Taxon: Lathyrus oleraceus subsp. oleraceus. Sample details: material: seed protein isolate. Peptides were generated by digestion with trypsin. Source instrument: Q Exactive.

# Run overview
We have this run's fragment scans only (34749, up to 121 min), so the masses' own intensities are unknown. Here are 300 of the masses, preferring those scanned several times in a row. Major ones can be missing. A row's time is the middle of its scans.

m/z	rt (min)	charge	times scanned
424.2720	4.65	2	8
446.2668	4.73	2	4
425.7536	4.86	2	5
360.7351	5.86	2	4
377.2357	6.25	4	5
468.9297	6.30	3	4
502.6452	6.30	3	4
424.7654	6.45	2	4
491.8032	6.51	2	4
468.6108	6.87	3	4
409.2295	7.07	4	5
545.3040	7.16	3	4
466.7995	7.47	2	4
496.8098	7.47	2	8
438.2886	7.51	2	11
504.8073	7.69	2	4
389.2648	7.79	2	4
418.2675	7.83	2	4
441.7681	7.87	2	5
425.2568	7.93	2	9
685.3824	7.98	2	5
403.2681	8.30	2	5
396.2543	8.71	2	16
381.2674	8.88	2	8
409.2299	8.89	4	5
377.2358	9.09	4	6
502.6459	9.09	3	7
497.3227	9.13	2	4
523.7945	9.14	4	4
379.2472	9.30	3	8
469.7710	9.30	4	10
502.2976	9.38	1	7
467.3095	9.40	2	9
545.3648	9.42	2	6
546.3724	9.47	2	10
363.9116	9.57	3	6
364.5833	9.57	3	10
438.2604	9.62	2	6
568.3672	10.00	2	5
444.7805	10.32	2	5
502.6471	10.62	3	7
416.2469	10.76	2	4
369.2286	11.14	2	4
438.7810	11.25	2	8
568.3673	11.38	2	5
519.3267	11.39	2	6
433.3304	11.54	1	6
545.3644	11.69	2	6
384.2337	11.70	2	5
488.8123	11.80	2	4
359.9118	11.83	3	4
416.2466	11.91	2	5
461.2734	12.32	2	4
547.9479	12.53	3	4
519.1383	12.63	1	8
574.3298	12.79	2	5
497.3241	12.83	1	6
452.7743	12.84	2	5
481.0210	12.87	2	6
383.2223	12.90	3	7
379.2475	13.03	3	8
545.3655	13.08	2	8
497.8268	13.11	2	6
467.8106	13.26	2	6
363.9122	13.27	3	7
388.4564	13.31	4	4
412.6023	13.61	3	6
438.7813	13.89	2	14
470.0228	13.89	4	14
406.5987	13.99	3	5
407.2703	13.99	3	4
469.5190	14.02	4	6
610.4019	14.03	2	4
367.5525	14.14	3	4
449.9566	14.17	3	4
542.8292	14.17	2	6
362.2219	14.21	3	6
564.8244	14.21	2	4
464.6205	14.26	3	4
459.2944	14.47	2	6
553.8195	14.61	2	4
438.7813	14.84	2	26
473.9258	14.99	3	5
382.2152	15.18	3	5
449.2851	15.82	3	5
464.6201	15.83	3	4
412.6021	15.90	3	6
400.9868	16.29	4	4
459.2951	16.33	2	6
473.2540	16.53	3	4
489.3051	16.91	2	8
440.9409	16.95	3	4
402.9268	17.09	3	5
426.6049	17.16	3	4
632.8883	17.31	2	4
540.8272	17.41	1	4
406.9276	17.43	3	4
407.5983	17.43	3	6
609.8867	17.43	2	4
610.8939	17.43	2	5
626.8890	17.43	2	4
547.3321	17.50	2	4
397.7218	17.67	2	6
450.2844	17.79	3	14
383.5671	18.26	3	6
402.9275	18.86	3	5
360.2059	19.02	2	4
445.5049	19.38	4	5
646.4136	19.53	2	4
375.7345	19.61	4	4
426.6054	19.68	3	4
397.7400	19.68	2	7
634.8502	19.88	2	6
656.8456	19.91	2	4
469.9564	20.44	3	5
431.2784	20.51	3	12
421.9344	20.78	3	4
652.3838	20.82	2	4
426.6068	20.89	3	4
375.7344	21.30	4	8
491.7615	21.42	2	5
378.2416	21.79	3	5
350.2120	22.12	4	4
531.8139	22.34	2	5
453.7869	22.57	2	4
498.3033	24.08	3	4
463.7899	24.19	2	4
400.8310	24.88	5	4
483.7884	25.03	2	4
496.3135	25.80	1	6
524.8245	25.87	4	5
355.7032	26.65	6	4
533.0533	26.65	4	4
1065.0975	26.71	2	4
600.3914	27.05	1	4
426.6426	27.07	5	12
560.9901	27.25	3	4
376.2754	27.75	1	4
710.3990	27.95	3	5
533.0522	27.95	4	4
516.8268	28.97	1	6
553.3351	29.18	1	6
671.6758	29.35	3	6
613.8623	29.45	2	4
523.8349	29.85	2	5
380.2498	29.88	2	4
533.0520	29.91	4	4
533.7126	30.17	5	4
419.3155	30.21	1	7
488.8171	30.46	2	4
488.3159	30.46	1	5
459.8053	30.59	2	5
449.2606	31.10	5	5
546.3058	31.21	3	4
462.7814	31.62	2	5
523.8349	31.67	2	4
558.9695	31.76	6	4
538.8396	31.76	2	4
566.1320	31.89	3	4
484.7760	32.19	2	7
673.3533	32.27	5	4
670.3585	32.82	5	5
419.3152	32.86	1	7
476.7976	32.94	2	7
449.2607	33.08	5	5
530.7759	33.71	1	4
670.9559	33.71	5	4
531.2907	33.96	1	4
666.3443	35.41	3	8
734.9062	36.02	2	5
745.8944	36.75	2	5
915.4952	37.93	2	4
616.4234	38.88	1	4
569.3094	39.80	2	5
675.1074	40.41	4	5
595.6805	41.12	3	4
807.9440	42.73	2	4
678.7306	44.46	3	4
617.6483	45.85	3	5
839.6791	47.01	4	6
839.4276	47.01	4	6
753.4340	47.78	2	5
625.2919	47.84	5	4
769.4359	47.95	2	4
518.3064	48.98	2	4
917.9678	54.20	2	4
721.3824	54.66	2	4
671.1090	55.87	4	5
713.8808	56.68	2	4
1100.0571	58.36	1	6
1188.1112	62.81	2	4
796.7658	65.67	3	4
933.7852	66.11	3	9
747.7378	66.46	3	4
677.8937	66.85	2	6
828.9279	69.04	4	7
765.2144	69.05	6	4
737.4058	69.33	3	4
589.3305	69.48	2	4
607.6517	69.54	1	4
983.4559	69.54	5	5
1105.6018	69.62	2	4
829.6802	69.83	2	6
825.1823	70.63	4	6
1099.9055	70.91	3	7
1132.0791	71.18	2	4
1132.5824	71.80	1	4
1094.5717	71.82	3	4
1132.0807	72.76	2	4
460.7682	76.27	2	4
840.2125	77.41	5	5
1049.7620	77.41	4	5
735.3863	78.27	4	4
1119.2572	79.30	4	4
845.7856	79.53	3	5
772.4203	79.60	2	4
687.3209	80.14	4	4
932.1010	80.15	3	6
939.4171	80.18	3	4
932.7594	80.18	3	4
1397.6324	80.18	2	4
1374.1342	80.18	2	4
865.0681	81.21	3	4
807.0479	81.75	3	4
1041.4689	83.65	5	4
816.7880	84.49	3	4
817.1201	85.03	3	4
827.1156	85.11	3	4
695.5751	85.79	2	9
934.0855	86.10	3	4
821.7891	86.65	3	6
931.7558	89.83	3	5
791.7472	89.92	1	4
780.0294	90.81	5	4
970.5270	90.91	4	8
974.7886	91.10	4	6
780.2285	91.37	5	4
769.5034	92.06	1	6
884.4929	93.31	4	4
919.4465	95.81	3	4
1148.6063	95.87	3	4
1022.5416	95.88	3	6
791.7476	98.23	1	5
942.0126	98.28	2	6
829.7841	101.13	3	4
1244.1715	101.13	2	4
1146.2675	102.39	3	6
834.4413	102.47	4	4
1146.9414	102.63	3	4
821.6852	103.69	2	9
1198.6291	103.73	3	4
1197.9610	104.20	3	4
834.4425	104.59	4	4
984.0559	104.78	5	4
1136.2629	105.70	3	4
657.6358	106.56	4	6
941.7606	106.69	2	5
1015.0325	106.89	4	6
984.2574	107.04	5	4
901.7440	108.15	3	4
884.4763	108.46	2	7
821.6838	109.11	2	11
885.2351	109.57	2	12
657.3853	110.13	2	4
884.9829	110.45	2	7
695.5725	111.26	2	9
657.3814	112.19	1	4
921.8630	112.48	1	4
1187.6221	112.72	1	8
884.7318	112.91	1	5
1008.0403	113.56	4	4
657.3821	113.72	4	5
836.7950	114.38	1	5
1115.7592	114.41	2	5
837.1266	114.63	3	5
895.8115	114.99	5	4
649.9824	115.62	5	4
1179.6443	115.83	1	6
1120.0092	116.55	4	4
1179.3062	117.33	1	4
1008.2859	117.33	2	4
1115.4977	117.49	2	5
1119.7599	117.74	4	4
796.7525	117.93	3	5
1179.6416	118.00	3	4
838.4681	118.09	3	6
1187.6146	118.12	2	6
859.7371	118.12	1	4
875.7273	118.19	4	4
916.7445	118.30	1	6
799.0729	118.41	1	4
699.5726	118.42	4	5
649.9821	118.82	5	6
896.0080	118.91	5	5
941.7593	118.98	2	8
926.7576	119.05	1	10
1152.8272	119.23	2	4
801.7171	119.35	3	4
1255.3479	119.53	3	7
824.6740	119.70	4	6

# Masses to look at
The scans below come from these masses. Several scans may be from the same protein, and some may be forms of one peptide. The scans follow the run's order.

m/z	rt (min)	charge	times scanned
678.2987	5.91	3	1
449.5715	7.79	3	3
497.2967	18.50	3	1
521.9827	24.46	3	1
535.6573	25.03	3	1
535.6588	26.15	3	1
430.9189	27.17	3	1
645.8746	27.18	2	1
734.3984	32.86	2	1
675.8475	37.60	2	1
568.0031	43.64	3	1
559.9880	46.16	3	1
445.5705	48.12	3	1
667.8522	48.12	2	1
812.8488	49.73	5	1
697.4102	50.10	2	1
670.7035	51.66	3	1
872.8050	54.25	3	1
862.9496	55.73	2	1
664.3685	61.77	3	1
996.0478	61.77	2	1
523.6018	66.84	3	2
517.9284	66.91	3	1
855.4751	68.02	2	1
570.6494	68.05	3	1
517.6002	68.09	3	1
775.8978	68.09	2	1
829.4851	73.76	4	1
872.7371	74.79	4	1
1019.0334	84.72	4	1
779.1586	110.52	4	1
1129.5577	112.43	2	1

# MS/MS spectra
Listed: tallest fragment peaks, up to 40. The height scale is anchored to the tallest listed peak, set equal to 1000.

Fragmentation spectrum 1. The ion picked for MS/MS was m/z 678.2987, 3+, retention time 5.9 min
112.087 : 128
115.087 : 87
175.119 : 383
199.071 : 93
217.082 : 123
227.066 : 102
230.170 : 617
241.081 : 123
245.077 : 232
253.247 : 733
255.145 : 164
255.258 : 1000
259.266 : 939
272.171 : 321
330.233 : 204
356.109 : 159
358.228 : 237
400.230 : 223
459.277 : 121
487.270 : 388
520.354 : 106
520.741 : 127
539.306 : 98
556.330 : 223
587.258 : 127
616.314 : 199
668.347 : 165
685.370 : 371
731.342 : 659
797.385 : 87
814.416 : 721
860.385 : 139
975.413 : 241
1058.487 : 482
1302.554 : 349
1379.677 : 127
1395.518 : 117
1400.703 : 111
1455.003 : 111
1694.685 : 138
Best candidate: (+229.16)-QEEDEDEDEERQPR [confident]
From: Legumin A2 (LEGA2, P15838)
Ions assigned: y1 175.119 | y2 272.171 | y3 400.230 | y4 556.330 | y5 685.370 | y6 814.416 | y8 1058.487 | y9++ 587.258 | y10 1302.554 | b1 358.228 | b2 487.270 | b3 616.314 | b4 731.342 | b5 860.385 | b6 975.413 | y2-NH3 255.145 | y4-NH3 539.306 | y5-NH3 668.347 | y6-NH3 797.385 | y8-H2O++ 520.741 | a1 330.233 | a2 459.277 | int(ED-CO) 217.082 | int(ED-H2O) 227.066 | int(ED) 245.077 | imm(R-NH3) 112.087 | intact tag 230.170

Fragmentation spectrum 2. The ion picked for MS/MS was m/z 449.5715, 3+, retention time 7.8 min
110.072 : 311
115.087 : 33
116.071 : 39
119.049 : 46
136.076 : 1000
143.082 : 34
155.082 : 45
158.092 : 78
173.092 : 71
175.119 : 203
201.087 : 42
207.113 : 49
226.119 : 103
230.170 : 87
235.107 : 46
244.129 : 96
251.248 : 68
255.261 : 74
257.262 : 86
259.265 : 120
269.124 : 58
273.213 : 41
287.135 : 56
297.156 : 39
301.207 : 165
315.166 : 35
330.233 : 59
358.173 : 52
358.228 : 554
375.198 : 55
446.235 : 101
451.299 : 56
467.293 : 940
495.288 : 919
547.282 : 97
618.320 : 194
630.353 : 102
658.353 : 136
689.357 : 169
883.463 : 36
Best candidate: (+229.16)-AGHYAATAAER [confident]
From: Late embryogenesis abundant protein ECP63-like domain-containing protein (KIW84_031478, A0A9D4XRX4)
Ions assigned: y1 175.119 | y3 375.198 | y4 446.235 | y5 547.282 | y6 618.320 | y7 689.357 | b1 301.207 | b2 358.228 | b3 495.288 | b4 658.353 | y1-NH3 158.092 | y2-NH3 287.135 | y3-NH3 358.173 | b7-H2O 883.463 | a1 273.213 | a2 330.233 | a3 467.293 | a4 630.353 | int(AA-CO) 115.087 | int(AA) 143.082 | int(AT-H2O) 155.082 | int(AT) 173.092 | int(AE) 201.087 | int(YA-CO) 207.113 | int(AAT-H2O) 226.119 | int(YA) 235.107 | int(AAT) 244.129 | int(AATA) 315.166 | imm(H) 110.072 | imm(Y) 136.076 | intact tag 230.170

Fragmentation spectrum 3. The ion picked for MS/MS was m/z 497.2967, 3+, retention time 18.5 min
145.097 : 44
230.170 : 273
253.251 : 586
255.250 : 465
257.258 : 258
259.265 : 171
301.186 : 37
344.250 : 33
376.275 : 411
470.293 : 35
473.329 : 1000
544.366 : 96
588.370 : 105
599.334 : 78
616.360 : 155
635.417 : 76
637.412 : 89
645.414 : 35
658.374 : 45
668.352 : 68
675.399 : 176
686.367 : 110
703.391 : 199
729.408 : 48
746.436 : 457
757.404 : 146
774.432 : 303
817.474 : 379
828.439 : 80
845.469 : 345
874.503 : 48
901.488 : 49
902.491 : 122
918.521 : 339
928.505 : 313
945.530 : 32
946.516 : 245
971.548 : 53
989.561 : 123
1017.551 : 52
Best candidate: (+229.16)-RTESAATAPK(+229.16) [confident]
From: Histone H2A (KIW84_057823, A0A9D4X243)
Ions assigned: y1 376.275 | y2 473.329 | y3 544.366 | y4 645.414 | b3 616.360 | b4 703.391 | b5 774.432 | b6 845.469 | b7 946.516 | b8 1017.551 | b2-NH3 470.293 | b3-NH3 599.334 | b4-NH3 686.367 | b5-NH3 757.404 | b6-NH3 828.439 | b7-H2O 928.505 | a3 588.370 | a4 675.399 | a5 746.436 | a6 817.474 | a7 918.521 | a8 989.561 | intact tag 230.170

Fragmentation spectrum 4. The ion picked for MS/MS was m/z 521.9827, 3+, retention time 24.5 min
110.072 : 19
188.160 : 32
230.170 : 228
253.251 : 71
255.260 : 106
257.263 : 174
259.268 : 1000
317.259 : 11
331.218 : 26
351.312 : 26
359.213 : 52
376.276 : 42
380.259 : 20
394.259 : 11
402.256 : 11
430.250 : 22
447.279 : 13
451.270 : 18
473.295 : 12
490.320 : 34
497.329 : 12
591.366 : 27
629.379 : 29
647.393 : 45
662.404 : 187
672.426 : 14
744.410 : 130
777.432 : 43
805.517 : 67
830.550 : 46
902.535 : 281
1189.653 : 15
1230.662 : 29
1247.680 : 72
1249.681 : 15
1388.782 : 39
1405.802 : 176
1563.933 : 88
Best candidate: (+229.16)-EAK(+229.16)DATNK(+229.16) [confident]
From: Late embryogenesis abundant protein ECP63-like domain-containing protein (KIW84_031478, A0A9D4XRX4)
Ions assigned: y1 376.276 | y2 490.320 | y3 591.366 | y4 662.404 | y5 777.432 | b1 359.213 | b2 430.250 | b3++ 394.259 | b4 902.535 | y2-NH3 473.295 | a1 331.218 | a2 402.256 | prec 1563.933 | intact tag 230.170

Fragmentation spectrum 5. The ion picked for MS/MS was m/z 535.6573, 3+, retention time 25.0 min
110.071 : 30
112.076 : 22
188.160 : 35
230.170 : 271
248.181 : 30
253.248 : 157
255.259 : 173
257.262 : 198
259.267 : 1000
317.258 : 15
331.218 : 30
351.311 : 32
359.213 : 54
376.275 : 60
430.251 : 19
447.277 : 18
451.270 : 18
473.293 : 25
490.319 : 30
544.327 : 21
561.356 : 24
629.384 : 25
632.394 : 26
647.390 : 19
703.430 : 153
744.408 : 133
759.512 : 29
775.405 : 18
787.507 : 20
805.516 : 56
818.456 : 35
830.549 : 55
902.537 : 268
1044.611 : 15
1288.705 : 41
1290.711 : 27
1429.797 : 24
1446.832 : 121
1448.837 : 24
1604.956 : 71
Best candidate: (+229.16)-EAK(+229.16)DAAANK(+229.16) [confident]
From: Late embryogenesis abundant protein ECP63-like domain-containing protein (KIW84_031478, A0A9D4XRX4)
Ions assigned: y1 376.275 | y2 490.319 | y3 561.356 | y4 632.394 | y5 703.430 | y6 818.456 | b1 359.213 | b2 430.251 | b3 787.507 | b4 902.537 | b6 1044.611 | y2-NH3 473.293 | y3-NH3 544.327 | a1 331.218 | a3 759.512 | prec 1604.956 | intact tag 230.170

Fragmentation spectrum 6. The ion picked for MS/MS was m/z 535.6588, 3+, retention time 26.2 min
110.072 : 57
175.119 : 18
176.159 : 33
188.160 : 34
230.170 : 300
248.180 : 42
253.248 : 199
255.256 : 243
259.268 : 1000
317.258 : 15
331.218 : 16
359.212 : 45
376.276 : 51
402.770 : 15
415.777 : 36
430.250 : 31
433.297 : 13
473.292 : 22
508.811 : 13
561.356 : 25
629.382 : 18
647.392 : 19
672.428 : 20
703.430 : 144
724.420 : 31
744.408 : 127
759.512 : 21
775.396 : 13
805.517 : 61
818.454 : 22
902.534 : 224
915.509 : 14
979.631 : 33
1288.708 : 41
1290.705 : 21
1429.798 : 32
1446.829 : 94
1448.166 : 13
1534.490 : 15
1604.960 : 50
The same precursor as scan 5. Recurring here: scan 5's b1, b2, b4, y1, y3, y5 and y6.
Best candidate: (+229.16)-EAK(+229.16)DAAANK(+229.16) [confident]
From: Late embryogenesis abundant protein ECP63-like domain-containing protein (KIW84_031478, A0A9D4XRX4)
Ions assigned: y1 376.276 | y3 561.356 | y5 703.430 | y6 818.454 | b1 359.212 | b2 430.250 | b4 902.534 | y2-NH3 473.292 | a1 331.218 | a3 759.512 | prec 1604.960 | intact tag 230.170

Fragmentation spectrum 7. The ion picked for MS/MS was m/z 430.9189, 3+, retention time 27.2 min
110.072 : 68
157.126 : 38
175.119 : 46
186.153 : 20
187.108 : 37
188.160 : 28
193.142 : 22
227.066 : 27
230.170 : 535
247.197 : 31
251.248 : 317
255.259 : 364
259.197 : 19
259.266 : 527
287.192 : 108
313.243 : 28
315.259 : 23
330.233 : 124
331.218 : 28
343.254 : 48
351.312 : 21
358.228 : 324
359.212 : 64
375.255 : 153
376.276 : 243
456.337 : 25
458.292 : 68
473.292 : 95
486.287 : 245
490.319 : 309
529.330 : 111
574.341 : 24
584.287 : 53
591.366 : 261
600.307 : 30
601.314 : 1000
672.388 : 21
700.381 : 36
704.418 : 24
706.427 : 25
Best candidate: (+229.16)-GAQDVTNK(+229.16) [confident]
From: Late embryogenesis abundant protein ECP63-like domain-containing protein (KIW84_031478, A0A9D4XRX4)
Ions assigned: y1 376.276 | y2 490.319 | y3 591.366 | b1 287.192 | b2 358.228 | b3 486.287 | b4 601.314 | b5 700.381 | y2-NH3 473.292 | y3-NH3 574.341 | b4-NH3 584.287 | a1 259.197 | a2 330.233 | a3 458.292 | a5 672.388 | intact tag 230.170

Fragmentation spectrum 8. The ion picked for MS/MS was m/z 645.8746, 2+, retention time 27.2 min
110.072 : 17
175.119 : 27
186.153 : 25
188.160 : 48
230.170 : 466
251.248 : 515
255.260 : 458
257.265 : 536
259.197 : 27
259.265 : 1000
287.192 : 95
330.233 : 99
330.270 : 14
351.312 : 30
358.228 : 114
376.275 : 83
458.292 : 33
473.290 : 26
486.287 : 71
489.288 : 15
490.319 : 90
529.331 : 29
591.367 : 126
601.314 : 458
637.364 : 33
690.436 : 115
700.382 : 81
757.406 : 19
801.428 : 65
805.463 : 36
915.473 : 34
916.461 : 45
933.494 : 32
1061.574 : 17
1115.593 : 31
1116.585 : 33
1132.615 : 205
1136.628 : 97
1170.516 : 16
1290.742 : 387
Same neutral mass as scan 7, at another charge and at about the same time. Shared peaks include scan 7's b1, b2, b3, b4, b5, y1, y2 and y3.
Best candidate: (+229.16)-GAQDVTNK(+229.16) [confident]
From: Late embryogenesis abundant protein ECP63-like domain-containing protein (KIW84_031478, A0A9D4XRX4)
Ions assigned: y1 376.275 | y2 490.319 | y3 591.367 | y4 690.436 | y5 805.463 | b1 287.192 | b2 358.228 | b3 486.287 | b4 601.314 | b5 700.382 | b6 801.428 | b7 915.473 | y2-NH3 473.290 | a1 259.197 | a2 330.233 | a3 458.292 | prec-NH3++ 637.364 | prec 1290.742 | intact tag 230.170

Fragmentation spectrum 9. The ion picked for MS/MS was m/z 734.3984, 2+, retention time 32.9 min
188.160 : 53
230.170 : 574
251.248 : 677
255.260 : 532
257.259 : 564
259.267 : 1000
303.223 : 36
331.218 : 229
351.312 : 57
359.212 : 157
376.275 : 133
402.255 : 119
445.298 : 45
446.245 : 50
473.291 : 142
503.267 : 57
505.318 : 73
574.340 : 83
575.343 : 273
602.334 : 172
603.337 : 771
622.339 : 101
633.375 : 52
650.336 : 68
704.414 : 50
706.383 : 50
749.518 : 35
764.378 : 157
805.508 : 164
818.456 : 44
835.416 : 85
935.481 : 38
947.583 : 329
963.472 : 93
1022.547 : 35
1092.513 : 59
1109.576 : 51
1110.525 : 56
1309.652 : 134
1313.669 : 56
Best candidate: (+229.16)-ESGFNAQEK(+229.16) [confident]
From: Late embryogenesis abundant protein ECP63-like domain-containing protein (KIW84_031478, A0A9D4XRX4)
Ions assigned: y1 376.275 | y2 505.318 | y3 633.375 | y4 704.414 | y5 818.456 | y7 1022.547 | y8 1109.576 | b1 359.212 | b2 446.245 | b3 503.267 | b4 650.336 | b5 764.378 | b6 835.416 | b7 963.472 | b8 1092.513 | a1 331.218 | a4 622.339 | a7 935.481 | intact tag 230.170

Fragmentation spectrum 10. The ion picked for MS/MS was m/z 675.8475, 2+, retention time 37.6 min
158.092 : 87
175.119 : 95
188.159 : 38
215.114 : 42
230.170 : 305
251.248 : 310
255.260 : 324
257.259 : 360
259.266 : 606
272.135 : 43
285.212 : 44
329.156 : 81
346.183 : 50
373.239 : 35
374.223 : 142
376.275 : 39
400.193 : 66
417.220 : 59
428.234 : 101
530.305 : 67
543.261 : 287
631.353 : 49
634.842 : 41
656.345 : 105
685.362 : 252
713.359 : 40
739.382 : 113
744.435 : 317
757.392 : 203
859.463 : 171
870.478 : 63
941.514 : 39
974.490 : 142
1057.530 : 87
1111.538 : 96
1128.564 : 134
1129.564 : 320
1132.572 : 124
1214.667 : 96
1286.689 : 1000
Best candidate: (+229.16)-M(+15.99)DDLTIAGGGR [confident]
From: Late embryogenesis abundant protein ECP63-like domain-containing protein (KIW84_031478, A0A9D4XRX4)
Ions assigned: y1 175.119 | y4 346.183 | y5 417.220 | y6 530.305 | y7 631.353 | y8 744.435 | y9 859.463 | y10 974.490 | y1-NH3 158.092 | y2-NH3 215.114 | y3-NH3 272.135 | y4-NH3 329.156 | y5-NH3 400.193 | b2-CH4SO 428.234 | b3-CH4SO 543.261 | b4-CH4SO 656.345 | b5-CH4SO 757.392 | b6-CH4SO 870.478 | b7-CH4SO 941.514 | intact tag 230.170

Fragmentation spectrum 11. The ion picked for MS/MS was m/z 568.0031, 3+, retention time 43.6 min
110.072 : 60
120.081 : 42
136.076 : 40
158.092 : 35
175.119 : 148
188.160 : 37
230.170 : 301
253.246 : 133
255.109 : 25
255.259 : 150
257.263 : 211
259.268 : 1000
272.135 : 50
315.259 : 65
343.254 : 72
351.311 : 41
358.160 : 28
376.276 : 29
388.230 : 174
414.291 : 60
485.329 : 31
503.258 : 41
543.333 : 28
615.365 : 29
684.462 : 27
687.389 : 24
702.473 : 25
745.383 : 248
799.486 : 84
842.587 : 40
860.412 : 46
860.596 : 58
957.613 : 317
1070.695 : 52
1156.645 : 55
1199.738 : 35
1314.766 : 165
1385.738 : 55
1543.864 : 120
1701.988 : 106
Best candidate: (+229.16)-LAAK(+229.16)DLEDVNR [confident]
From: Late embryogenesis abundant protein ECP63-like domain-containing protein (KIW84_031478, A0A9D4XRX4)
Ions assigned: y1 175.119 | y3 388.230 | y4 503.258 | y6 745.383 | y7 860.412 | b1 343.254 | b2 414.291 | b3 485.329 | b4 842.587 | b5 957.613 | b6 1070.695 | b7 1199.738 | b8 1314.766 | y1-NH3 158.092 | y2-NH3 272.135 | a1 315.259 | prec 1701.988 | int(DLE) 358.160 | int(AAK(+229.16)D) 615.365 | intact tag 230.170

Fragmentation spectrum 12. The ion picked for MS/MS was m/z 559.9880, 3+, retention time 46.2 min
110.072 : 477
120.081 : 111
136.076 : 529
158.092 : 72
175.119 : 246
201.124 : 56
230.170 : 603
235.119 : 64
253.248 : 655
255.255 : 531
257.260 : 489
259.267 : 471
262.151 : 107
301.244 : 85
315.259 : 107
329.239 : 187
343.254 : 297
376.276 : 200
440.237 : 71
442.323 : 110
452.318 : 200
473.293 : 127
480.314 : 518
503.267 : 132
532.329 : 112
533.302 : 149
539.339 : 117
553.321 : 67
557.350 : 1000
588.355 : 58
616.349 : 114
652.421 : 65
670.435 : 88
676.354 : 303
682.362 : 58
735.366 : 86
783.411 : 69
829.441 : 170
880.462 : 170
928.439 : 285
Best candidate: (+229.16)-VLDIQPTEIHQR [confident]
From: Fructose-1,6-bisphosphatase, chloroplastic (FBP, P46275)
Ions assigned: y1 175.119 | y3 440.237 | y4 553.321 | y5 682.362 | y6 783.411 | y7 880.462 | b1 329.239 | b2 442.323 | b3 557.350 | b4 670.435 | y1-NH3 158.092 | b3-H2O 539.339 | b4-H2O 652.421 | a1 301.244 | imm(H) 110.072 | intact tag 230.170

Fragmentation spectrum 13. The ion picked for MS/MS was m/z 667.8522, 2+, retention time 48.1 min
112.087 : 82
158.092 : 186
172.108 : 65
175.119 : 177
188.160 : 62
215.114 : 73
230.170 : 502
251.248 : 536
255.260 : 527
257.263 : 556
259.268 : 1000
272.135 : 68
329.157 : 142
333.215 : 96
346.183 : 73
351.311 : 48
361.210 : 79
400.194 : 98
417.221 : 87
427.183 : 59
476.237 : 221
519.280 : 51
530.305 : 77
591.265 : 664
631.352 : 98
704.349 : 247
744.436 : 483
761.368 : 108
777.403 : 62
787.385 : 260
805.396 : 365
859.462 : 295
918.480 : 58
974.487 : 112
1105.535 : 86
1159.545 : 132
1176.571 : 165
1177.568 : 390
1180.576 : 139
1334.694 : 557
Against scan 10, this peptide measures about 15.99 Da lighter. Recurring here: scan 10's y1, y4, y5, y6, y7, y8, y9 and y10.
Best candidate: (+229.16)-MDDLTIAGGGR [confident]
From: Late embryogenesis abundant protein ECP63-like domain-containing protein (KIW84_031478, A0A9D4XRX4)
Ions assigned: y1 175.119 | y4 346.183 | y5 417.221 | y6 530.305 | y7 631.352 | y8 744.436 | y9 859.462 | y10 974.487 | b1 361.210 | b2 476.237 | b3 591.265 | b4 704.349 | b5 805.396 | b6 918.480 | y1-NH3 158.092 | y2-NH3 215.114 | y3-NH3 272.135 | y4-NH3 329.157 | y5-NH3 400.194 | b5-H2O 787.385 | a1 333.215 | a5 777.403 | prec 1334.694 | imm(R-NH3) 112.087 | intact tag 230.170

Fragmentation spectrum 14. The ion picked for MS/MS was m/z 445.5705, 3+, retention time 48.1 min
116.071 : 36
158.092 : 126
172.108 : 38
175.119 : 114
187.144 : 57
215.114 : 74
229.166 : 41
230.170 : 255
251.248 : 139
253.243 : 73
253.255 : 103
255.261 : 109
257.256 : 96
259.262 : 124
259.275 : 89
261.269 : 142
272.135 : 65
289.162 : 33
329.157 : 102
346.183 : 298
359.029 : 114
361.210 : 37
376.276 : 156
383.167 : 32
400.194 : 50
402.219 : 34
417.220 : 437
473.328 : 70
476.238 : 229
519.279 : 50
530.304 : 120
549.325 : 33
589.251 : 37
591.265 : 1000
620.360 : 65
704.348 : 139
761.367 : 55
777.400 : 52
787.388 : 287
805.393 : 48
The same neutral mass as scan 13, in a different charge state and at about the same time. Shared peaks include that scan's b2, b3, b4, b5, y1, y4, y5 and y6.
Best candidate: (+229.16)-MDDLTIAGGGR [confident]
From: Late embryogenesis abundant protein ECP63-like domain-containing protein (KIW84_031478, A0A9D4XRX4)
Ions assigned: y1 175.119 | y3 289.162 | y4 346.183 | y5 417.220 | y6 530.304 | b1 361.210 | b2 476.238 | b3 591.265 | b4 704.348 | b5 805.393 | y1-NH3 158.092 | y2-NH3 215.114 | y3-NH3 272.135 | y4-NH3 329.157 | y5-NH3 400.194 | b5-H2O 787.388 | a5 777.400 | intact tag 230.170

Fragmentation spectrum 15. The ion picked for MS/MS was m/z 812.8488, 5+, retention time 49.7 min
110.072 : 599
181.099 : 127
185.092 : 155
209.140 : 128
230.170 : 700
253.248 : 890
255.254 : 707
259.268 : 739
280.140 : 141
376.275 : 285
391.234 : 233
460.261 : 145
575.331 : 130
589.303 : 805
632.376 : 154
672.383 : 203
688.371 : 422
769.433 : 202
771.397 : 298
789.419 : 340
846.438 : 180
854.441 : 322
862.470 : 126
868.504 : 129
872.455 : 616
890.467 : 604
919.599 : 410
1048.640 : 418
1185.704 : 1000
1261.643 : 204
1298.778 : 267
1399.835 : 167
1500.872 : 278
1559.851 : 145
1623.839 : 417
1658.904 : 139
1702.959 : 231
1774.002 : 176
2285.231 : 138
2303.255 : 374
Best candidate: (+229.16)-TEEVTTPPPVVAAHVPTETTATTTTIHEGEK(+229.16)K(+229.16) [confident]
From: Ultraviolet-B-repressible dehydrin-related protein (Q8VYY0)
Ions assigned: y1 376.275 | y4 919.599 | y5 1048.640 | y6 1185.704 | y7 1298.778 | y8 1399.835 | y9 1500.872 | y11 1702.959 | y12 1774.002 | y17 2303.255 | b2 460.261 | b3 589.303 | b4 688.371 | b5 789.419 | b6 890.467 | b14 1658.904 | y17-H2O 2285.231 | b5-H2O 771.397 | b6-H2O 872.455 | a6 862.470 | int(AAH) 280.140 | int(PPPV) 391.234 | int(PVVAAH) 575.331 | imm(H) 110.072 | intact tag 230.170

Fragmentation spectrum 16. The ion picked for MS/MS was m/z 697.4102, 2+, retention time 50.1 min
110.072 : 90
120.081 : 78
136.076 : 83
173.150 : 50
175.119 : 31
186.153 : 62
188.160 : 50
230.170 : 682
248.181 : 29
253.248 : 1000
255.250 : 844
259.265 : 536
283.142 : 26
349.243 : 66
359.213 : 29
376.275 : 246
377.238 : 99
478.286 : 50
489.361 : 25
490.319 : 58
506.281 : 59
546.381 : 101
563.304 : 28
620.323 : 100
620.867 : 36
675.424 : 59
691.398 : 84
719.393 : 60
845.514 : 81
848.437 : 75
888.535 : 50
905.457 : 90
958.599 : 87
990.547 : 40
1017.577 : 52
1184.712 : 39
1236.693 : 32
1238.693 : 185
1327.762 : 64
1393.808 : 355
Best candidate: (+229.16)-FEGGVEGIK(+229.16) [confident]
From: L-cysteine desulfhydrase (KIW84_030719, A0A9D4XTW1)
Ions assigned: y1 376.275 | y2 489.361 | y3 546.381 | y4 675.424 | y7 888.535 | y8 1017.577 | b1 377.238 | b2 506.281 | b3 563.304 | b4 620.323 | b5 719.393 | b6 848.437 | b7 905.457 | a1 349.243 | a2 478.286 | a5 691.398 | prec 1393.808 | imm(F) 120.081 | intact tag 230.170

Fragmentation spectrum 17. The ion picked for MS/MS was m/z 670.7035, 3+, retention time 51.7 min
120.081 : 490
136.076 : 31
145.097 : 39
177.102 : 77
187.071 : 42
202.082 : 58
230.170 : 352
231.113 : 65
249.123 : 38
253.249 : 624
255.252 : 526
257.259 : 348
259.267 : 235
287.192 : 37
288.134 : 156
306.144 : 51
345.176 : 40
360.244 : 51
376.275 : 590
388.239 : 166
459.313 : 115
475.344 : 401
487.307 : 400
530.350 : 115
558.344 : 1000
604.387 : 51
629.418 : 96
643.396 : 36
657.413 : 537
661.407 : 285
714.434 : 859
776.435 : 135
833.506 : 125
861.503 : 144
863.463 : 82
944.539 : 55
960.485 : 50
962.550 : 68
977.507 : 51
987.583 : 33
Best candidate: (+229.16)-GTVAVGFTANSDGEVK(+229.16) [confident]
From: Monodehydroascorbate reductase (Q40977)
Ions assigned: y1 376.275 | y2 475.344 | y3 604.387 | y4 661.407 | y5 776.435 | y6 863.463 | y7 977.507 | b1 287.192 | b2 388.239 | b3 487.307 | b4 558.344 | b5 657.413 | b6 714.434 | b7 861.503 | b8 962.550 | y4-H2O 643.396 | y7-NH3 960.485 | b8-H2O 944.539 | a2 360.244 | a3 459.313 | a4 530.350 | a5 629.418 | a7 833.506 | int(GE) 187.071 | int(NS) 202.082 | int(FT-H2O) 231.113 | int(FT) 249.123 | int(GFT-H2O) 288.134 | int(GFT) 306.144 | imm(F) 120.081 | intact tag 230.170

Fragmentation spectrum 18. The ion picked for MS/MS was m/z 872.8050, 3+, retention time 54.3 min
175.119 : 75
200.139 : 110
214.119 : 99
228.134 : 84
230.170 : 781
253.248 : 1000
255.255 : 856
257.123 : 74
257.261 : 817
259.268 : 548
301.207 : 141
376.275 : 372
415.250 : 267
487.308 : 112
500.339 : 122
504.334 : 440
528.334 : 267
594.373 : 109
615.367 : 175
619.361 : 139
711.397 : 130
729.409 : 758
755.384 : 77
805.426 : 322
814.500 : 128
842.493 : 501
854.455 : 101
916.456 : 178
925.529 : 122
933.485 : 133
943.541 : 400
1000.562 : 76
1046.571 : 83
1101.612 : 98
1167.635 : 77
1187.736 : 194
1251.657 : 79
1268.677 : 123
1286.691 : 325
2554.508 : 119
Best candidate: (+229.16)-ANISNLTGTQGAVNIQGEDQK(+229.16) [confident]
From: Fructose-1,6-bisphosphatase, chloroplastic (FBP, P46275)
Ions assigned: y1 376.275 | y2 504.334 | y3 619.361 | y5 805.426 | y6 933.485 | y7 1046.571 | b1 301.207 | b2 415.250 | b3 528.334 | b4 615.367 | b5 729.409 | b6 842.493 | b7 943.541 | b8 1000.562 | b9 1101.612 | b11 1286.691 | y2-NH3 487.308 | y6-NH3 916.456 | b5-H2O 711.397 | b7-H2O 925.529 | b11-H2O 1268.677 | a3 500.339 | a6 814.500 | int(NI-CO) 200.139 | int(VN) 214.119 | int(NI) 228.134 | int(QGA) 257.123 | intact tag 230.170

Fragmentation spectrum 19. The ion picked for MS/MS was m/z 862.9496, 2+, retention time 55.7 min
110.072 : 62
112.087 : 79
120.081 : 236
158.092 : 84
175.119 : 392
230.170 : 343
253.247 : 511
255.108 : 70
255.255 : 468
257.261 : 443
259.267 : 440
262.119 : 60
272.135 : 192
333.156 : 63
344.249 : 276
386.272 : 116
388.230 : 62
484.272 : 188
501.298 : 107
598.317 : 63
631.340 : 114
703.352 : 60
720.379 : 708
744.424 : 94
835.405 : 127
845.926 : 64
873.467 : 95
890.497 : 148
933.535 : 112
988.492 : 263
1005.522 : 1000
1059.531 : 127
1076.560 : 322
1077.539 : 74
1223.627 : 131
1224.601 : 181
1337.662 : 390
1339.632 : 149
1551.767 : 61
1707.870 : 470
Best candidate: (+229.16)-RDFLEDAFNVNR [confident]
From: Legumin A2 (LEGA2, P15838)
Ions assigned: y1 175.119 | y3 388.230 | y6 720.379 | y7 835.405 | y9 1077.539 | y10 1224.601 | y11 1339.632 | b1 386.272 | b2 501.298 | b5 890.497 | b6 1005.522 | b7 1076.560 | b8 1223.627 | b9 1337.662 | y1-NH3 158.092 | y2-NH3 272.135 | y6-NH3 703.352 | b2-NH3 484.272 | b3-NH3 631.340 | b4-NH3 744.424 | b5-NH3 873.467 | b6-NH3 988.492 | b7-NH3 1059.531 | int(FN) 262.119 | int(AFN) 333.156 | imm(R-NH3) 112.087 | imm(F) 120.081 | intact tag 230.170

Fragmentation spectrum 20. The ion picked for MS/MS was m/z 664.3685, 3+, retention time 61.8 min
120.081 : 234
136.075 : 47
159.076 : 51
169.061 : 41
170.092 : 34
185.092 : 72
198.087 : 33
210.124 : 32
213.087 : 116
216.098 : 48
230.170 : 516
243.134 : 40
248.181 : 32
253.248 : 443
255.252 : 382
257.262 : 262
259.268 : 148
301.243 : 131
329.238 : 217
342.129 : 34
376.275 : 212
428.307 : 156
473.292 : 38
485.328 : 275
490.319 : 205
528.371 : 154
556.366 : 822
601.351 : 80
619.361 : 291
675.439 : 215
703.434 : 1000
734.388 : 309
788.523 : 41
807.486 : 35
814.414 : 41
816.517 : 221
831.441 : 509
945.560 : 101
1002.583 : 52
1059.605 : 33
Best candidate: (+229.16)-VVGAFLEGGTPDENK(+229.16) [confident]
From: Monodehydroascorbate reductase (Q40977)
Ions assigned: y1 376.275 | y2 490.319 | y3 619.361 | y4 734.388 | y5 831.441 | b1 329.238 | b2 428.307 | b3 485.328 | b4 556.366 | b5 703.434 | b6 816.517 | b7 945.560 | b8 1002.583 | b9 1059.605 | y2-NH3 473.292 | y3-H2O 601.351 | y5-NH3 814.414 | a1 301.243 | a4 528.371 | a5 675.439 | a6 788.523 | int(GT) 159.076 | int(PD-CO) 185.092 | int(GGT-H2O) 198.087 | int(PD) 213.087 | int(GGT) 216.098 | int(LE) 243.134 | int(PDE) 342.129 | imm(F) 120.081 | intact tag 230.170

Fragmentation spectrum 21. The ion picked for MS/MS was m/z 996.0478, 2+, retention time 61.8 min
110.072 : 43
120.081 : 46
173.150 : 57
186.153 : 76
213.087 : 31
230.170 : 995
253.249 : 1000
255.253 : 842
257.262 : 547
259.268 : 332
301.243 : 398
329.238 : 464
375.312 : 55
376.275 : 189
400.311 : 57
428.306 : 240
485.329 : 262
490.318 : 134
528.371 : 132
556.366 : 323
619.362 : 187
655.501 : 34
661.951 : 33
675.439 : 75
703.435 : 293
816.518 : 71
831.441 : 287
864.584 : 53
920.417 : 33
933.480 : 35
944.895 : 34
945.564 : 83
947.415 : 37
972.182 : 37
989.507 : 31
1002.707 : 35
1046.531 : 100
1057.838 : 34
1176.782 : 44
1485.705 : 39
Same neutral mass as scan 20, at another charge and at about the same time. Shared peaks include scan 20's b4, b5, b6, b7, y1, y2, y3 and y5.
Best candidate: (+229.16)-VVGAFLEGGTPDENK(+229.16) [confident]
From: Monodehydroascorbate reductase (Q40977)
Ions assigned: y1 376.275 | y2 490.318 | y3 619.362 | y5 831.441 | y7 989.507 | y8 1046.531 | b1 329.238 | b2 428.306 | b3 485.329 | b4 556.366 | b5 703.435 | b6 816.518 | b7 945.564 | a1 301.243 | a2 400.311 | a4 528.371 | a5 675.439 | int(PD) 213.087 | imm(F) 120.081 | intact tag 230.170

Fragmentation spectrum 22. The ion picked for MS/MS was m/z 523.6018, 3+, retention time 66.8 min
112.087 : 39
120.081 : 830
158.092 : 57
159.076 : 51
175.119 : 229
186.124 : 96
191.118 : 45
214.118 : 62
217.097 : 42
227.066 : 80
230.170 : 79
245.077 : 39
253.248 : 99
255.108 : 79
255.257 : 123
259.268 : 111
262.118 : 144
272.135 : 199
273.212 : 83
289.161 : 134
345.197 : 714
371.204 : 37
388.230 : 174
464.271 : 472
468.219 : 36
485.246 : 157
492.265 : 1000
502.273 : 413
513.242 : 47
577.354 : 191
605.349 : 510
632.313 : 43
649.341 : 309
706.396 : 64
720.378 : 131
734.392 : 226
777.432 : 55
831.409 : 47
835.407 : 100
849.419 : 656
Compared with scan 19, this peptide measures about 156.10 Da lighter. Shared peaks include scan 19's y1, y3, y6 and y7. Moved by the same mass: that scan's b2 to 345.197 (b1 here), b5 to 734.392 (b4 here), b6 to 849.419 (b5 here).
Best candidate: (+229.16)-DFLEDAFNVNR [confident]
From: Legumin A2 (LEGA2, P15838)
Ions assigned: y1 175.119 | y2 289.161 | y3 388.230 | y4 502.273 | y5 649.341 | y6 720.378 | y7 835.407 | b1 345.197 | b2 492.265 | b3 605.349 | b4 734.392 | b5 849.419 | y1-NH3 158.092 | y2-NH3 272.135 | y3-NH3 371.204 | y4-NH3 485.246 | y5-NH3 632.313 | b5-H2O 831.409 | a2 464.271 | a3 577.354 | a4 706.396 | int(NV-CO) 186.124 | int(NV) 214.118 | int(ED-H2O) 227.066 | int(ED) 245.077 | int(FN) 262.118 | imm(R-NH3) 112.087 | imm(F) 120.081 | intact tag 230.170

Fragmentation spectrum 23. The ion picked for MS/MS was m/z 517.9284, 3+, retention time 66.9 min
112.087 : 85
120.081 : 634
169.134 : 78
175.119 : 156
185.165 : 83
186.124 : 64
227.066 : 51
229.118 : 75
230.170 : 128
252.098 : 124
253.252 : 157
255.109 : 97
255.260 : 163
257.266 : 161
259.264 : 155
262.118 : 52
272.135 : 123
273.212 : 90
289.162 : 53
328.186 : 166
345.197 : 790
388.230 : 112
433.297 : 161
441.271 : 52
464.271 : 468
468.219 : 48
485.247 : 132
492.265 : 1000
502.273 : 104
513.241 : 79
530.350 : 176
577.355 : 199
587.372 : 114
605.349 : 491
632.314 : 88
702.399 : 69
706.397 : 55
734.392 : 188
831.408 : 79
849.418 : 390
Relative to scan 22, this peptide measures about 17.02 Da lighter. Shared peaks include that scan's b1, b2, b3, b4, b5, y1, y2 and y3. Moved by the same mass: that scan's y4 to 485.247, y5 to 632.314.
Best candidate: (+229.16)-DFLEDAFN(-17.03)VNR [likely] or (+229.16)-DFLEDAFNVN(-17.03)R [unlikely]
Same sequence; the site is what is uncertain.
From: Legumin A2 (LEGA2, P15838), if the peptide is right
Ions assigned, assuming the first: y1 175.119 | y2 289.162 | y3 388.230 | y4 485.247 | y5 632.314 | b1 345.197 | b2 492.265 | b3 605.349 | b4 734.392 | b5 849.418 | y2-NH3 272.135 | y4-NH3 468.219 | b5-H2O 831.408 | a2 464.271 | a3 577.355 | a4 706.397 | imm(R-NH3) 112.087 | imm(F) 120.081 | intact tag 230.170

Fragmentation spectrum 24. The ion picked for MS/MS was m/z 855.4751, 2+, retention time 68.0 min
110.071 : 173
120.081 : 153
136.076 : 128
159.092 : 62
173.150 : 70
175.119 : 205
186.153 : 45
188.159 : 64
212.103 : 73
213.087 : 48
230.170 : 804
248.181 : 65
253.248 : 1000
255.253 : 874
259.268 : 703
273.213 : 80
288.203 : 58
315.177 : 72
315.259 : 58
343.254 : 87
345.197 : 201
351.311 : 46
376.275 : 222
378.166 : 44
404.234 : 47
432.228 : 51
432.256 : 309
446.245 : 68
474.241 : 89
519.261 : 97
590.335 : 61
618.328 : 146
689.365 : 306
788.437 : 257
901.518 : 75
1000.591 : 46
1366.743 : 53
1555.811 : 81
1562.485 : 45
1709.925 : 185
Best candidate: (+229.16)-DSSVAVIVYDVASR [probable]
From: Ras- protein RABH1b (KIW84_042379, A0A9D5ATB4)
Ions assigned: y1 175.119 | y4 432.256 | b1 345.197 | b2 432.228 | b3 519.261 | b4 618.328 | b5 689.365 | b6 788.437 | b7 901.518 | b8 1000.591 | y3-H2O 315.177 | a2 404.234 | a4 590.335 | prec 1709.925 | int(VYD) 378.166 | imm(Y) 136.076 | intact tag 230.170

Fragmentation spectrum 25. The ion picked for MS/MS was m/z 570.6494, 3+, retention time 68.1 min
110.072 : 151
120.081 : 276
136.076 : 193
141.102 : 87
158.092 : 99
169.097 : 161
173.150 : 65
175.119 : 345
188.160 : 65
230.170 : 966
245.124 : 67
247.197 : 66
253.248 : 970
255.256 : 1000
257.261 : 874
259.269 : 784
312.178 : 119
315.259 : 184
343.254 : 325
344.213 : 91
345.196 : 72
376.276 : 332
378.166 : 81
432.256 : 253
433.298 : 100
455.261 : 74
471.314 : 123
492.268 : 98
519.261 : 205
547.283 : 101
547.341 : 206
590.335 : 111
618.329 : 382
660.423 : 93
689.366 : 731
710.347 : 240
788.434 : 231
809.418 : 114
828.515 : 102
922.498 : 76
The same neutral mass as scan 24, in a different charge state and at about the same time. Shared peaks include that scan's b1, b3, b4, b5, b6, y1 and y4.
Best candidate: (+229.16)-DSSVAVIVYDVASR [confident]
From: Ras- protein RABH1b (KIW84_042379, A0A9D5ATB4)
Ions assigned: y1 175.119 | y4 432.256 | y5 547.283 | y6 710.347 | y7 809.418 | y8 922.498 | b1 345.196 | b3 519.261 | b4 618.329 | b5 689.366 | b6 788.434 | y1-NH3 158.092 | y2-NH3 245.124 | a4 590.335 | int(VYD) 378.166 | imm(Y) 136.076 | intact tag 230.170

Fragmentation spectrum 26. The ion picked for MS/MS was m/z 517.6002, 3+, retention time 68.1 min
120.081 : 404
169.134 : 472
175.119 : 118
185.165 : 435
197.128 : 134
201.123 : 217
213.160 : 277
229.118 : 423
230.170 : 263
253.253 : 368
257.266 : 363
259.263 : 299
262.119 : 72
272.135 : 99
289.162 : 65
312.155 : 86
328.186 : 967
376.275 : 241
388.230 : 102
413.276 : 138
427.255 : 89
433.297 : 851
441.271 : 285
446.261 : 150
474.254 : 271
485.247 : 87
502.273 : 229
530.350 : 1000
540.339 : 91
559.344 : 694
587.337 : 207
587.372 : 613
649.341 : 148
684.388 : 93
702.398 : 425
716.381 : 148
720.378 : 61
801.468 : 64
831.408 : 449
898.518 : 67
Relative to scan 22, this peptide measures about 18.00 Da lighter. The peaks in common include that scan's y1, y2, y3, y4, y5 and y6. Moved by the same mass: scan 22's b2 to 474.254, b3 to 587.337, b4 to 716.381, b5 to 831.408.
Best candidate: (+229.16)-D(-18.01)FLEDAFNVNR [probable]
From: Legumin A2 (LEGA2, P15838)
Ions assigned: y1 175.119 | y2 289.162 | y3 388.230 | y4 502.273 | y5 649.341 | y6 720.378 | b2 474.254 | b3 587.337 | b4 716.381 | b5 831.408 | y2-NH3 272.135 | y4-NH3 485.247 | a2 446.261 | a3 559.344 | imm(F) 120.081 | intact tag 230.170

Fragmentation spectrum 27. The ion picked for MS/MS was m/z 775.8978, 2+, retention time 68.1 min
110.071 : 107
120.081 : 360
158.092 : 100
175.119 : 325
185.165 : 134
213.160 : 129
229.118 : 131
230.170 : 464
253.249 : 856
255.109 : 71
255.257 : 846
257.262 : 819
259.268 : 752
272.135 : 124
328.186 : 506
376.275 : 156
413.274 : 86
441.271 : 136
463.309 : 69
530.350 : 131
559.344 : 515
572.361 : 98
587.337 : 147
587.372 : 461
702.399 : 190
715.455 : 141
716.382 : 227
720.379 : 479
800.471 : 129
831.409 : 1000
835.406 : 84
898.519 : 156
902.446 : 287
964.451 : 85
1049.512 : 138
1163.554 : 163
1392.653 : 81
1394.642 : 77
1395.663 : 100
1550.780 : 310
The same neutral mass as scan 26, in a different charge state and at about the same time. Shared peaks include that scan's b3, b4, b5, y1 and y6.
Best candidate: (+229.16)-D(-18.01)FLEDAFNVNR [probable]
From: Legumin A2 (LEGA2, P15838)
Ions assigned: y1 175.119 | y6 720.379 | y7 835.406 | y8 964.451 | b3 587.337 | b4 716.382 | b5 831.409 | b6 902.446 | b7 1049.512 | b8 1163.554 | y1-NH3 158.092 | y2-NH3 272.135 | a3 559.344 | prec 1550.780 | imm(F) 120.081 | intact tag 230.170

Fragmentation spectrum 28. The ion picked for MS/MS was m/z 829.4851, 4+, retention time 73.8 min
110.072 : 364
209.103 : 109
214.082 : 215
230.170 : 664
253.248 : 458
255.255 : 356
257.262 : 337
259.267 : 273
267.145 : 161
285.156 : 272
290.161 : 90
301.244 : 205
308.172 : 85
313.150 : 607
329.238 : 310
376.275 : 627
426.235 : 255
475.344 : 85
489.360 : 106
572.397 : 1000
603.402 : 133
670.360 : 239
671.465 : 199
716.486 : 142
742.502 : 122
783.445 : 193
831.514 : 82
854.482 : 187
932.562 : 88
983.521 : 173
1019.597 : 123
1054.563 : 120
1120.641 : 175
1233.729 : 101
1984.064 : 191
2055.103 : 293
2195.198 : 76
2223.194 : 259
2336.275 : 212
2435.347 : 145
Best candidate: no peptide assigned
Some peaks fit a peptide that may have been co-isolated: (+229.16)-VPEDLAEAITDNK(+229.16)EAPAIVHAVPVK(+229.16) [z=4] - y1 376.275 | y2 475.344 | y3 572.397 | b4 670.360 | y4 671.465 | y5 742.502 | b5 783.445 | b6 854.482 | b7 983.521 | b8 1054.563 | b14 1984.064 | b15 2055.103 | b17 2223.194 | b18 2336.275 | b19 2435.347

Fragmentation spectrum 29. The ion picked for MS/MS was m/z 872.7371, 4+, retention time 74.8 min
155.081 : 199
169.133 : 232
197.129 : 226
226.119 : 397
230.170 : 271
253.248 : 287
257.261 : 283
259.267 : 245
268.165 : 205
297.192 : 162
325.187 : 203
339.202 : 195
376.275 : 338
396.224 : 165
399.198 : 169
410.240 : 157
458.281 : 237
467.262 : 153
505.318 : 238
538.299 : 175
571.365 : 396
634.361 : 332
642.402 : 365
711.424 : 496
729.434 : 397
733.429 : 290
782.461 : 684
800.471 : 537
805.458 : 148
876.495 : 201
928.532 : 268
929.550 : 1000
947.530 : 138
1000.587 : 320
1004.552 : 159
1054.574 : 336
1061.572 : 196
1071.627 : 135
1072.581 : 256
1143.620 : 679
Best candidate: (+229.16)-DLIASAAGSGAPGAVAAAPVAAAGGAAAAAPVVEEK(+229.16) [probable]
From: Retrovirus-related Pol polyprotein from transposon TNT 1-94-like beta-barrel domain-containing protein (KIW84_061911, A0A9D4W3S3)
Ions assigned: y1 376.275 | y2 505.318 | y3 634.361 | y4 733.429 | y6 929.550 | y7 1000.587 | y8 1071.627 | b2 458.281 | b3 571.365 | b4 642.402 | b5 729.434 | b6 800.471 | b8 928.532 | b10 1072.581 | b11 1143.620 | b5-H2O 711.424 | b6-H2O 782.461 | b10-H2O 1054.574 | int(PG) 155.081 | int(PV-CO) 169.133 | int(PV) 197.129 | int(GAP) 226.119 | int(APV) 268.165 | int(PGAV) 325.187 | int(AAPV) 339.202 | int(PGAVA) 396.224 | int(PVAAA) 410.240 | int(PGAVAA) 467.262 | intact tag 230.170

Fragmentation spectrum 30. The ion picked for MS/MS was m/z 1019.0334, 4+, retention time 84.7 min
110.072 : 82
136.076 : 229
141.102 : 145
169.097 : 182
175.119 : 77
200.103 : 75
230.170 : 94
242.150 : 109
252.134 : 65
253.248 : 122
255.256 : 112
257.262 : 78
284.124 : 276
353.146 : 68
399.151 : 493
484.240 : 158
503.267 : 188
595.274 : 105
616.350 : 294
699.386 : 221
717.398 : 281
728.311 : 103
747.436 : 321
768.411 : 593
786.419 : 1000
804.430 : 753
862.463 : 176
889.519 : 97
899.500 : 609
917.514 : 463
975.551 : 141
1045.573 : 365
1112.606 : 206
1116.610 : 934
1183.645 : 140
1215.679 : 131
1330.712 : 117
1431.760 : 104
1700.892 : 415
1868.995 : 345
Best candidate: (+229.16)-EGSITSIQAVYVPADDLTDPAPATTFAHLDATTVLSR [confident]
From: ATP synthase subunit beta, chloroplastic (atpB, P05037)
Ions assigned: y1 175.119 | y7 747.436 | y8 862.463 | y9 975.551 | y10 1112.606 | y11 1183.645 | y12 1330.712 | y13 1431.760 | y16 1700.892 | y18 1868.995 | b3 503.267 | b4 616.350 | b5 717.398 | b6 804.430 | b7 917.514 | b8 1045.573 | b9 1116.610 | b10 1215.679 | b5-H2O 699.386 | b6-H2O 786.419 | b7-H2O 899.500 | a7 889.519 | int(PA-CO) 141.102 | int(PA) 169.097 | int(QA) 200.103 | int(IQ) 242.150 | int(PAD) 284.124 | int(PADD) 399.151 | imm(H) 110.072 | imm(Y) 136.076 | intact tag 230.170

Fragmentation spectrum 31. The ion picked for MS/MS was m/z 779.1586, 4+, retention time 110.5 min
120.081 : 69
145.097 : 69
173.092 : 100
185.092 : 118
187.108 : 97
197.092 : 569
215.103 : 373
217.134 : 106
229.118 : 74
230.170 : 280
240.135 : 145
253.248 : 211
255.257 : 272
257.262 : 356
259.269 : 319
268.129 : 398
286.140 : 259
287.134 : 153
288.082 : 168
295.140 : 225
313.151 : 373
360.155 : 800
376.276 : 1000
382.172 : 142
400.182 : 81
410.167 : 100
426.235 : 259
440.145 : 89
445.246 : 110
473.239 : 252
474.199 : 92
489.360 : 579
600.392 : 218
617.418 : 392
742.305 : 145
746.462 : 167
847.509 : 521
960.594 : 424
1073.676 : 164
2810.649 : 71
Best candidate: (+42.01)-ATANPFDLLGDDVEDPSQLILTEQLK(+229.16) [probable]
From: Hyaluronan/mRNA-binding protein domain-containing protein (KIW84_033284, A0A9D4XWH1)
Ions assigned: y1 376.276 | y2 489.360 | y3 617.418 | y4 746.462 | y5 847.509 | y6 960.594 | y7 1073.676 | b2 215.103 | b3 286.140 | b4 400.182 | y3-NH3 600.392 | b2-H2O 197.092 | b3-H2O 268.129 | b4-H2O 382.172 | b7-NH3 742.305 | a2 187.108 | int(TA-CO) 145.097 | int(TA) 173.092 | int(PS) 185.092 | int(DL) 229.118 | int(TAN) 287.134 | int(GDD) 288.082 | int(PSQ-H2O) 295.140 | int(PSQ) 313.151 | int(PFD) 360.155 | int(PSQL) 426.235 | int(PFDL) 473.239 | int(NPFD) 474.199 | imm(F) 120.081 | intact tag 230.170

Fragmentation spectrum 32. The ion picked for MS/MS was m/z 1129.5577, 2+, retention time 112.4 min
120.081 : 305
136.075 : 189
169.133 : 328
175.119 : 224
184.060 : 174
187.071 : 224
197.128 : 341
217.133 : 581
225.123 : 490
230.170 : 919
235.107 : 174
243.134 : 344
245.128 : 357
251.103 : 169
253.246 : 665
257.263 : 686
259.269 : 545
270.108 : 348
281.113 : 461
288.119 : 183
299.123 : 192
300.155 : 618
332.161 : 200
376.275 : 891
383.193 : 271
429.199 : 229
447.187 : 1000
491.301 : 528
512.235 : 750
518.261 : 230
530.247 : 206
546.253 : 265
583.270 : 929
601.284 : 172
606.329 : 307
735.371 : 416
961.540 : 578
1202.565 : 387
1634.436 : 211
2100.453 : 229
Best candidate: [+42.0106]-SLGETAC[+45.9877]SYALLILEDDK[+229.1629] [probable]
From: Retrovirus-related Pol polyprotein from transposon TNT 1-94-like beta-barrel domain-containing protein (KIW84_061911, A0A9D4W3S3)
Ions assigned: y1 376.275 | y2 491.301 | y3 606.329 | y4 735.371 | y6 961.540 | b2 243.134 | b3 300.155 | b4 429.199 | b5 530.247 | b6 601.284 | b2-H2O 225.123 | b5-H2O 512.235 | b6-H2O 583.270 | int(GE) 187.071 | int(YA) 235.107 | int(SY) 251.103 | int(GET-H2O) 270.108 | int(GET) 288.119 | imm(Y) 136.075 | intact tag 230.170

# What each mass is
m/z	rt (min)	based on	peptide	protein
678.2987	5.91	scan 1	(+229.16)-QEEDEDEDEERQPR	LEGA2
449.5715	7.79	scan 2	(+229.16)-AGHYAATAAER	Late embryogenesis abundant protein ECP63-like domain-containing protein (A0A9D4XRX4)
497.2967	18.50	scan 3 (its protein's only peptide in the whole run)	(+229.16)-RTESAATAPK(+229.16)	Histone H2A (A0A9D4X243) (rests on one peptide)
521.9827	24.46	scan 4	(+229.16)-EAK(+229.16)DATNK(+229.16)	Late embryogenesis abundant protein ECP63-like domain-containing protein (A0A9D4XRX4)
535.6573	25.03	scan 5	(+229.16)-EAK(+229.16)DAAANK(+229.16)	Late embryogenesis abundant protein ECP63-like domain-containing protein (A0A9D4XRX4)
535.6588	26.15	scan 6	(+229.16)-EAK(+229.16)DAAANK(+229.16)	Late embryogenesis abundant protein ECP63-like domain-containing protein (A0A9D4XRX4)
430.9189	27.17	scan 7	(+229.16)-GAQDVTNK(+229.16)	Late embryogenesis abundant protein ECP63-like domain-containing protein (A0A9D4XRX4)
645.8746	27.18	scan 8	(+229.16)-GAQDVTNK(+229.16)	Late embryogenesis abundant protein ECP63-like domain-containing protein (A0A9D4XRX4)
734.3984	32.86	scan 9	(+229.16)-ESGFNAQEK(+229.16)	Late embryogenesis abundant protein ECP63-like domain-containing protein (A0A9D4XRX4)
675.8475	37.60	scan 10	(+229.16)-M(+15.99)DDLTIAGGGR	Late embryogenesis abundant protein ECP63-like domain-containing protein (A0A9D4XRX4)
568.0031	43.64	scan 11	(+229.16)-LAAK(+229.16)DLEDVNR	Late embryogenesis abundant protein ECP63-like domain-containing protein (A0A9D4XRX4)
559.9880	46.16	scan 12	(+229.16)-VLDIQPTEIHQR	FBP
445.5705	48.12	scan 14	(+229.16)-MDDLTIAGGGR	Late embryogenesis abundant protein ECP63-like domain-containing protein (A0A9D4XRX4)
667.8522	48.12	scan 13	(+229.16)-MDDLTIAGGGR	Late embryogenesis abundant protein ECP63-like domain-containing protein (A0A9D4XRX4)
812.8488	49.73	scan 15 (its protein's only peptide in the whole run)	(+229.16)-TEEVTTPPPVVAAHVPTETTATTTTIHEGEK(+229.16)K(+229.16)	Ultraviolet-B-repressible dehydrin-related protein (Q8VYY0) (rests on one peptide)
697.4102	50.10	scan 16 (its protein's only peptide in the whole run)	(+229.16)-FEGGVEGIK(+229.16)	L-cysteine desulfhydrase (A0A9D4XTW1) (rests on one peptide)
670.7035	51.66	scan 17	(+229.16)-GTVAVGFTANSDGEVK(+229.16)	Monodehydroascorbate reductase (Q40977)
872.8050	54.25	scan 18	(+229.16)-ANISNLTGTQGAVNIQGEDQK(+229.16)	FBP
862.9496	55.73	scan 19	(+229.16)-RDFLEDAFNVNR	LEGA2
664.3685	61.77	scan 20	(+229.16)-VVGAFLEGGTPDENK(+229.16)	Monodehydroascorbate reductase (Q40977)
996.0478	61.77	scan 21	(+229.16)-VVGAFLEGGTPDENK(+229.16)	Monodehydroascorbate reductase (Q40977)
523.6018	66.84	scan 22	(+229.16)-DFLEDAFNVNR	LEGA2
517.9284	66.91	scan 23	(+229.16)-DFLEDAFN(-17.03)VNR (uncertain)	LEGA2, if the peptide is right
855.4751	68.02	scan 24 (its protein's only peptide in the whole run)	(+229.16)-DSSVAVIVYDVASR	Ras- protein RABH1b (A0A9D5ATB4) (rests on one peptide)
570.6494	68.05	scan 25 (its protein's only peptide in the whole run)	(+229.16)-DSSVAVIVYDVASR	Ras- protein RABH1b (A0A9D5ATB4) (rests on one peptide)
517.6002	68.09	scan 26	(+229.16)-D(-18.01)FLEDAFNVNR	LEGA2
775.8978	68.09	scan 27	(+229.16)-D(-18.01)FLEDAFNVNR	LEGA2
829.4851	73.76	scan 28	unknown	-
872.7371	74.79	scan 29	(+229.16)-DLIASAAGSGAPGAVAAAPVAAAGGAAAAAPVVEEK(+229.16)	Retrovirus-related Pol polyprotein from transposon TNT 1-94-like beta-barrel domain-containing protein (A0A9D4W3S3)
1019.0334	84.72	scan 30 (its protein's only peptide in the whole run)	(+229.16)-EGSITSIQAVYVPADDLTDPAPATTFAHLDATTVLSR	atpB (rests on one peptide)
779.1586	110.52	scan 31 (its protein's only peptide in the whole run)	(+42.01)-ATANPFDLLGDDVEDPSQLILTEQLK(+229.16)	Hyaluronan/mRNA-binding protein domain-containing protein (A0A9D4XWH1) (rests on one peptide)
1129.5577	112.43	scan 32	[+42.0106]-SLGETAC[+45.9877]SYALLILEDDK[+229.1629]	Retrovirus-related Pol polyprotein from transposon TNT 1-94-like beta-barrel domain-containing protein (A0A9D4W3S3)

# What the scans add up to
- Scans 1, 19, 22, 26 and 27: 3 peptides of Legumin A2 (LEGA2, P15838). These scans cover residues 218-229 and 272-285 of its 520 residues. Scan 23 may belong here too.
- Scans 2, 4, 5, 6, 7, 8, 9, 10, 11, 13 and 14: 7 peptides of Late embryogenesis abundant protein ECP63-like domain-containing protein (KIW84_031478, A0A9D4XRX4). These scans cover residues 55-65, 68-76, 138-145, 188-198, 201-208, 288-296 and 359-369 of its 426 residues.
- Scans 12 and 18: 2 peptides of Fructose-1,6-bisphosphatase, chloroplastic (FBP, P46275). These scans cover residues 109-129 and 377-388 of its 407 residues.
- Scans 17, 20 and 21: 2 peptides of Monodehydroascorbate reductase (Q40977). These scans cover residues 224-239 and 390-404 of its 433 residues.
- Scans 29 and 32: 2 peptides of Retrovirus-related Pol polyprotein from transposon TNT 1-94-like beta-barrel domain-containing protein (KIW84_061911, A0A9D4W3S3). These scans cover residues 226-243 and 281-316 of its 334 residues.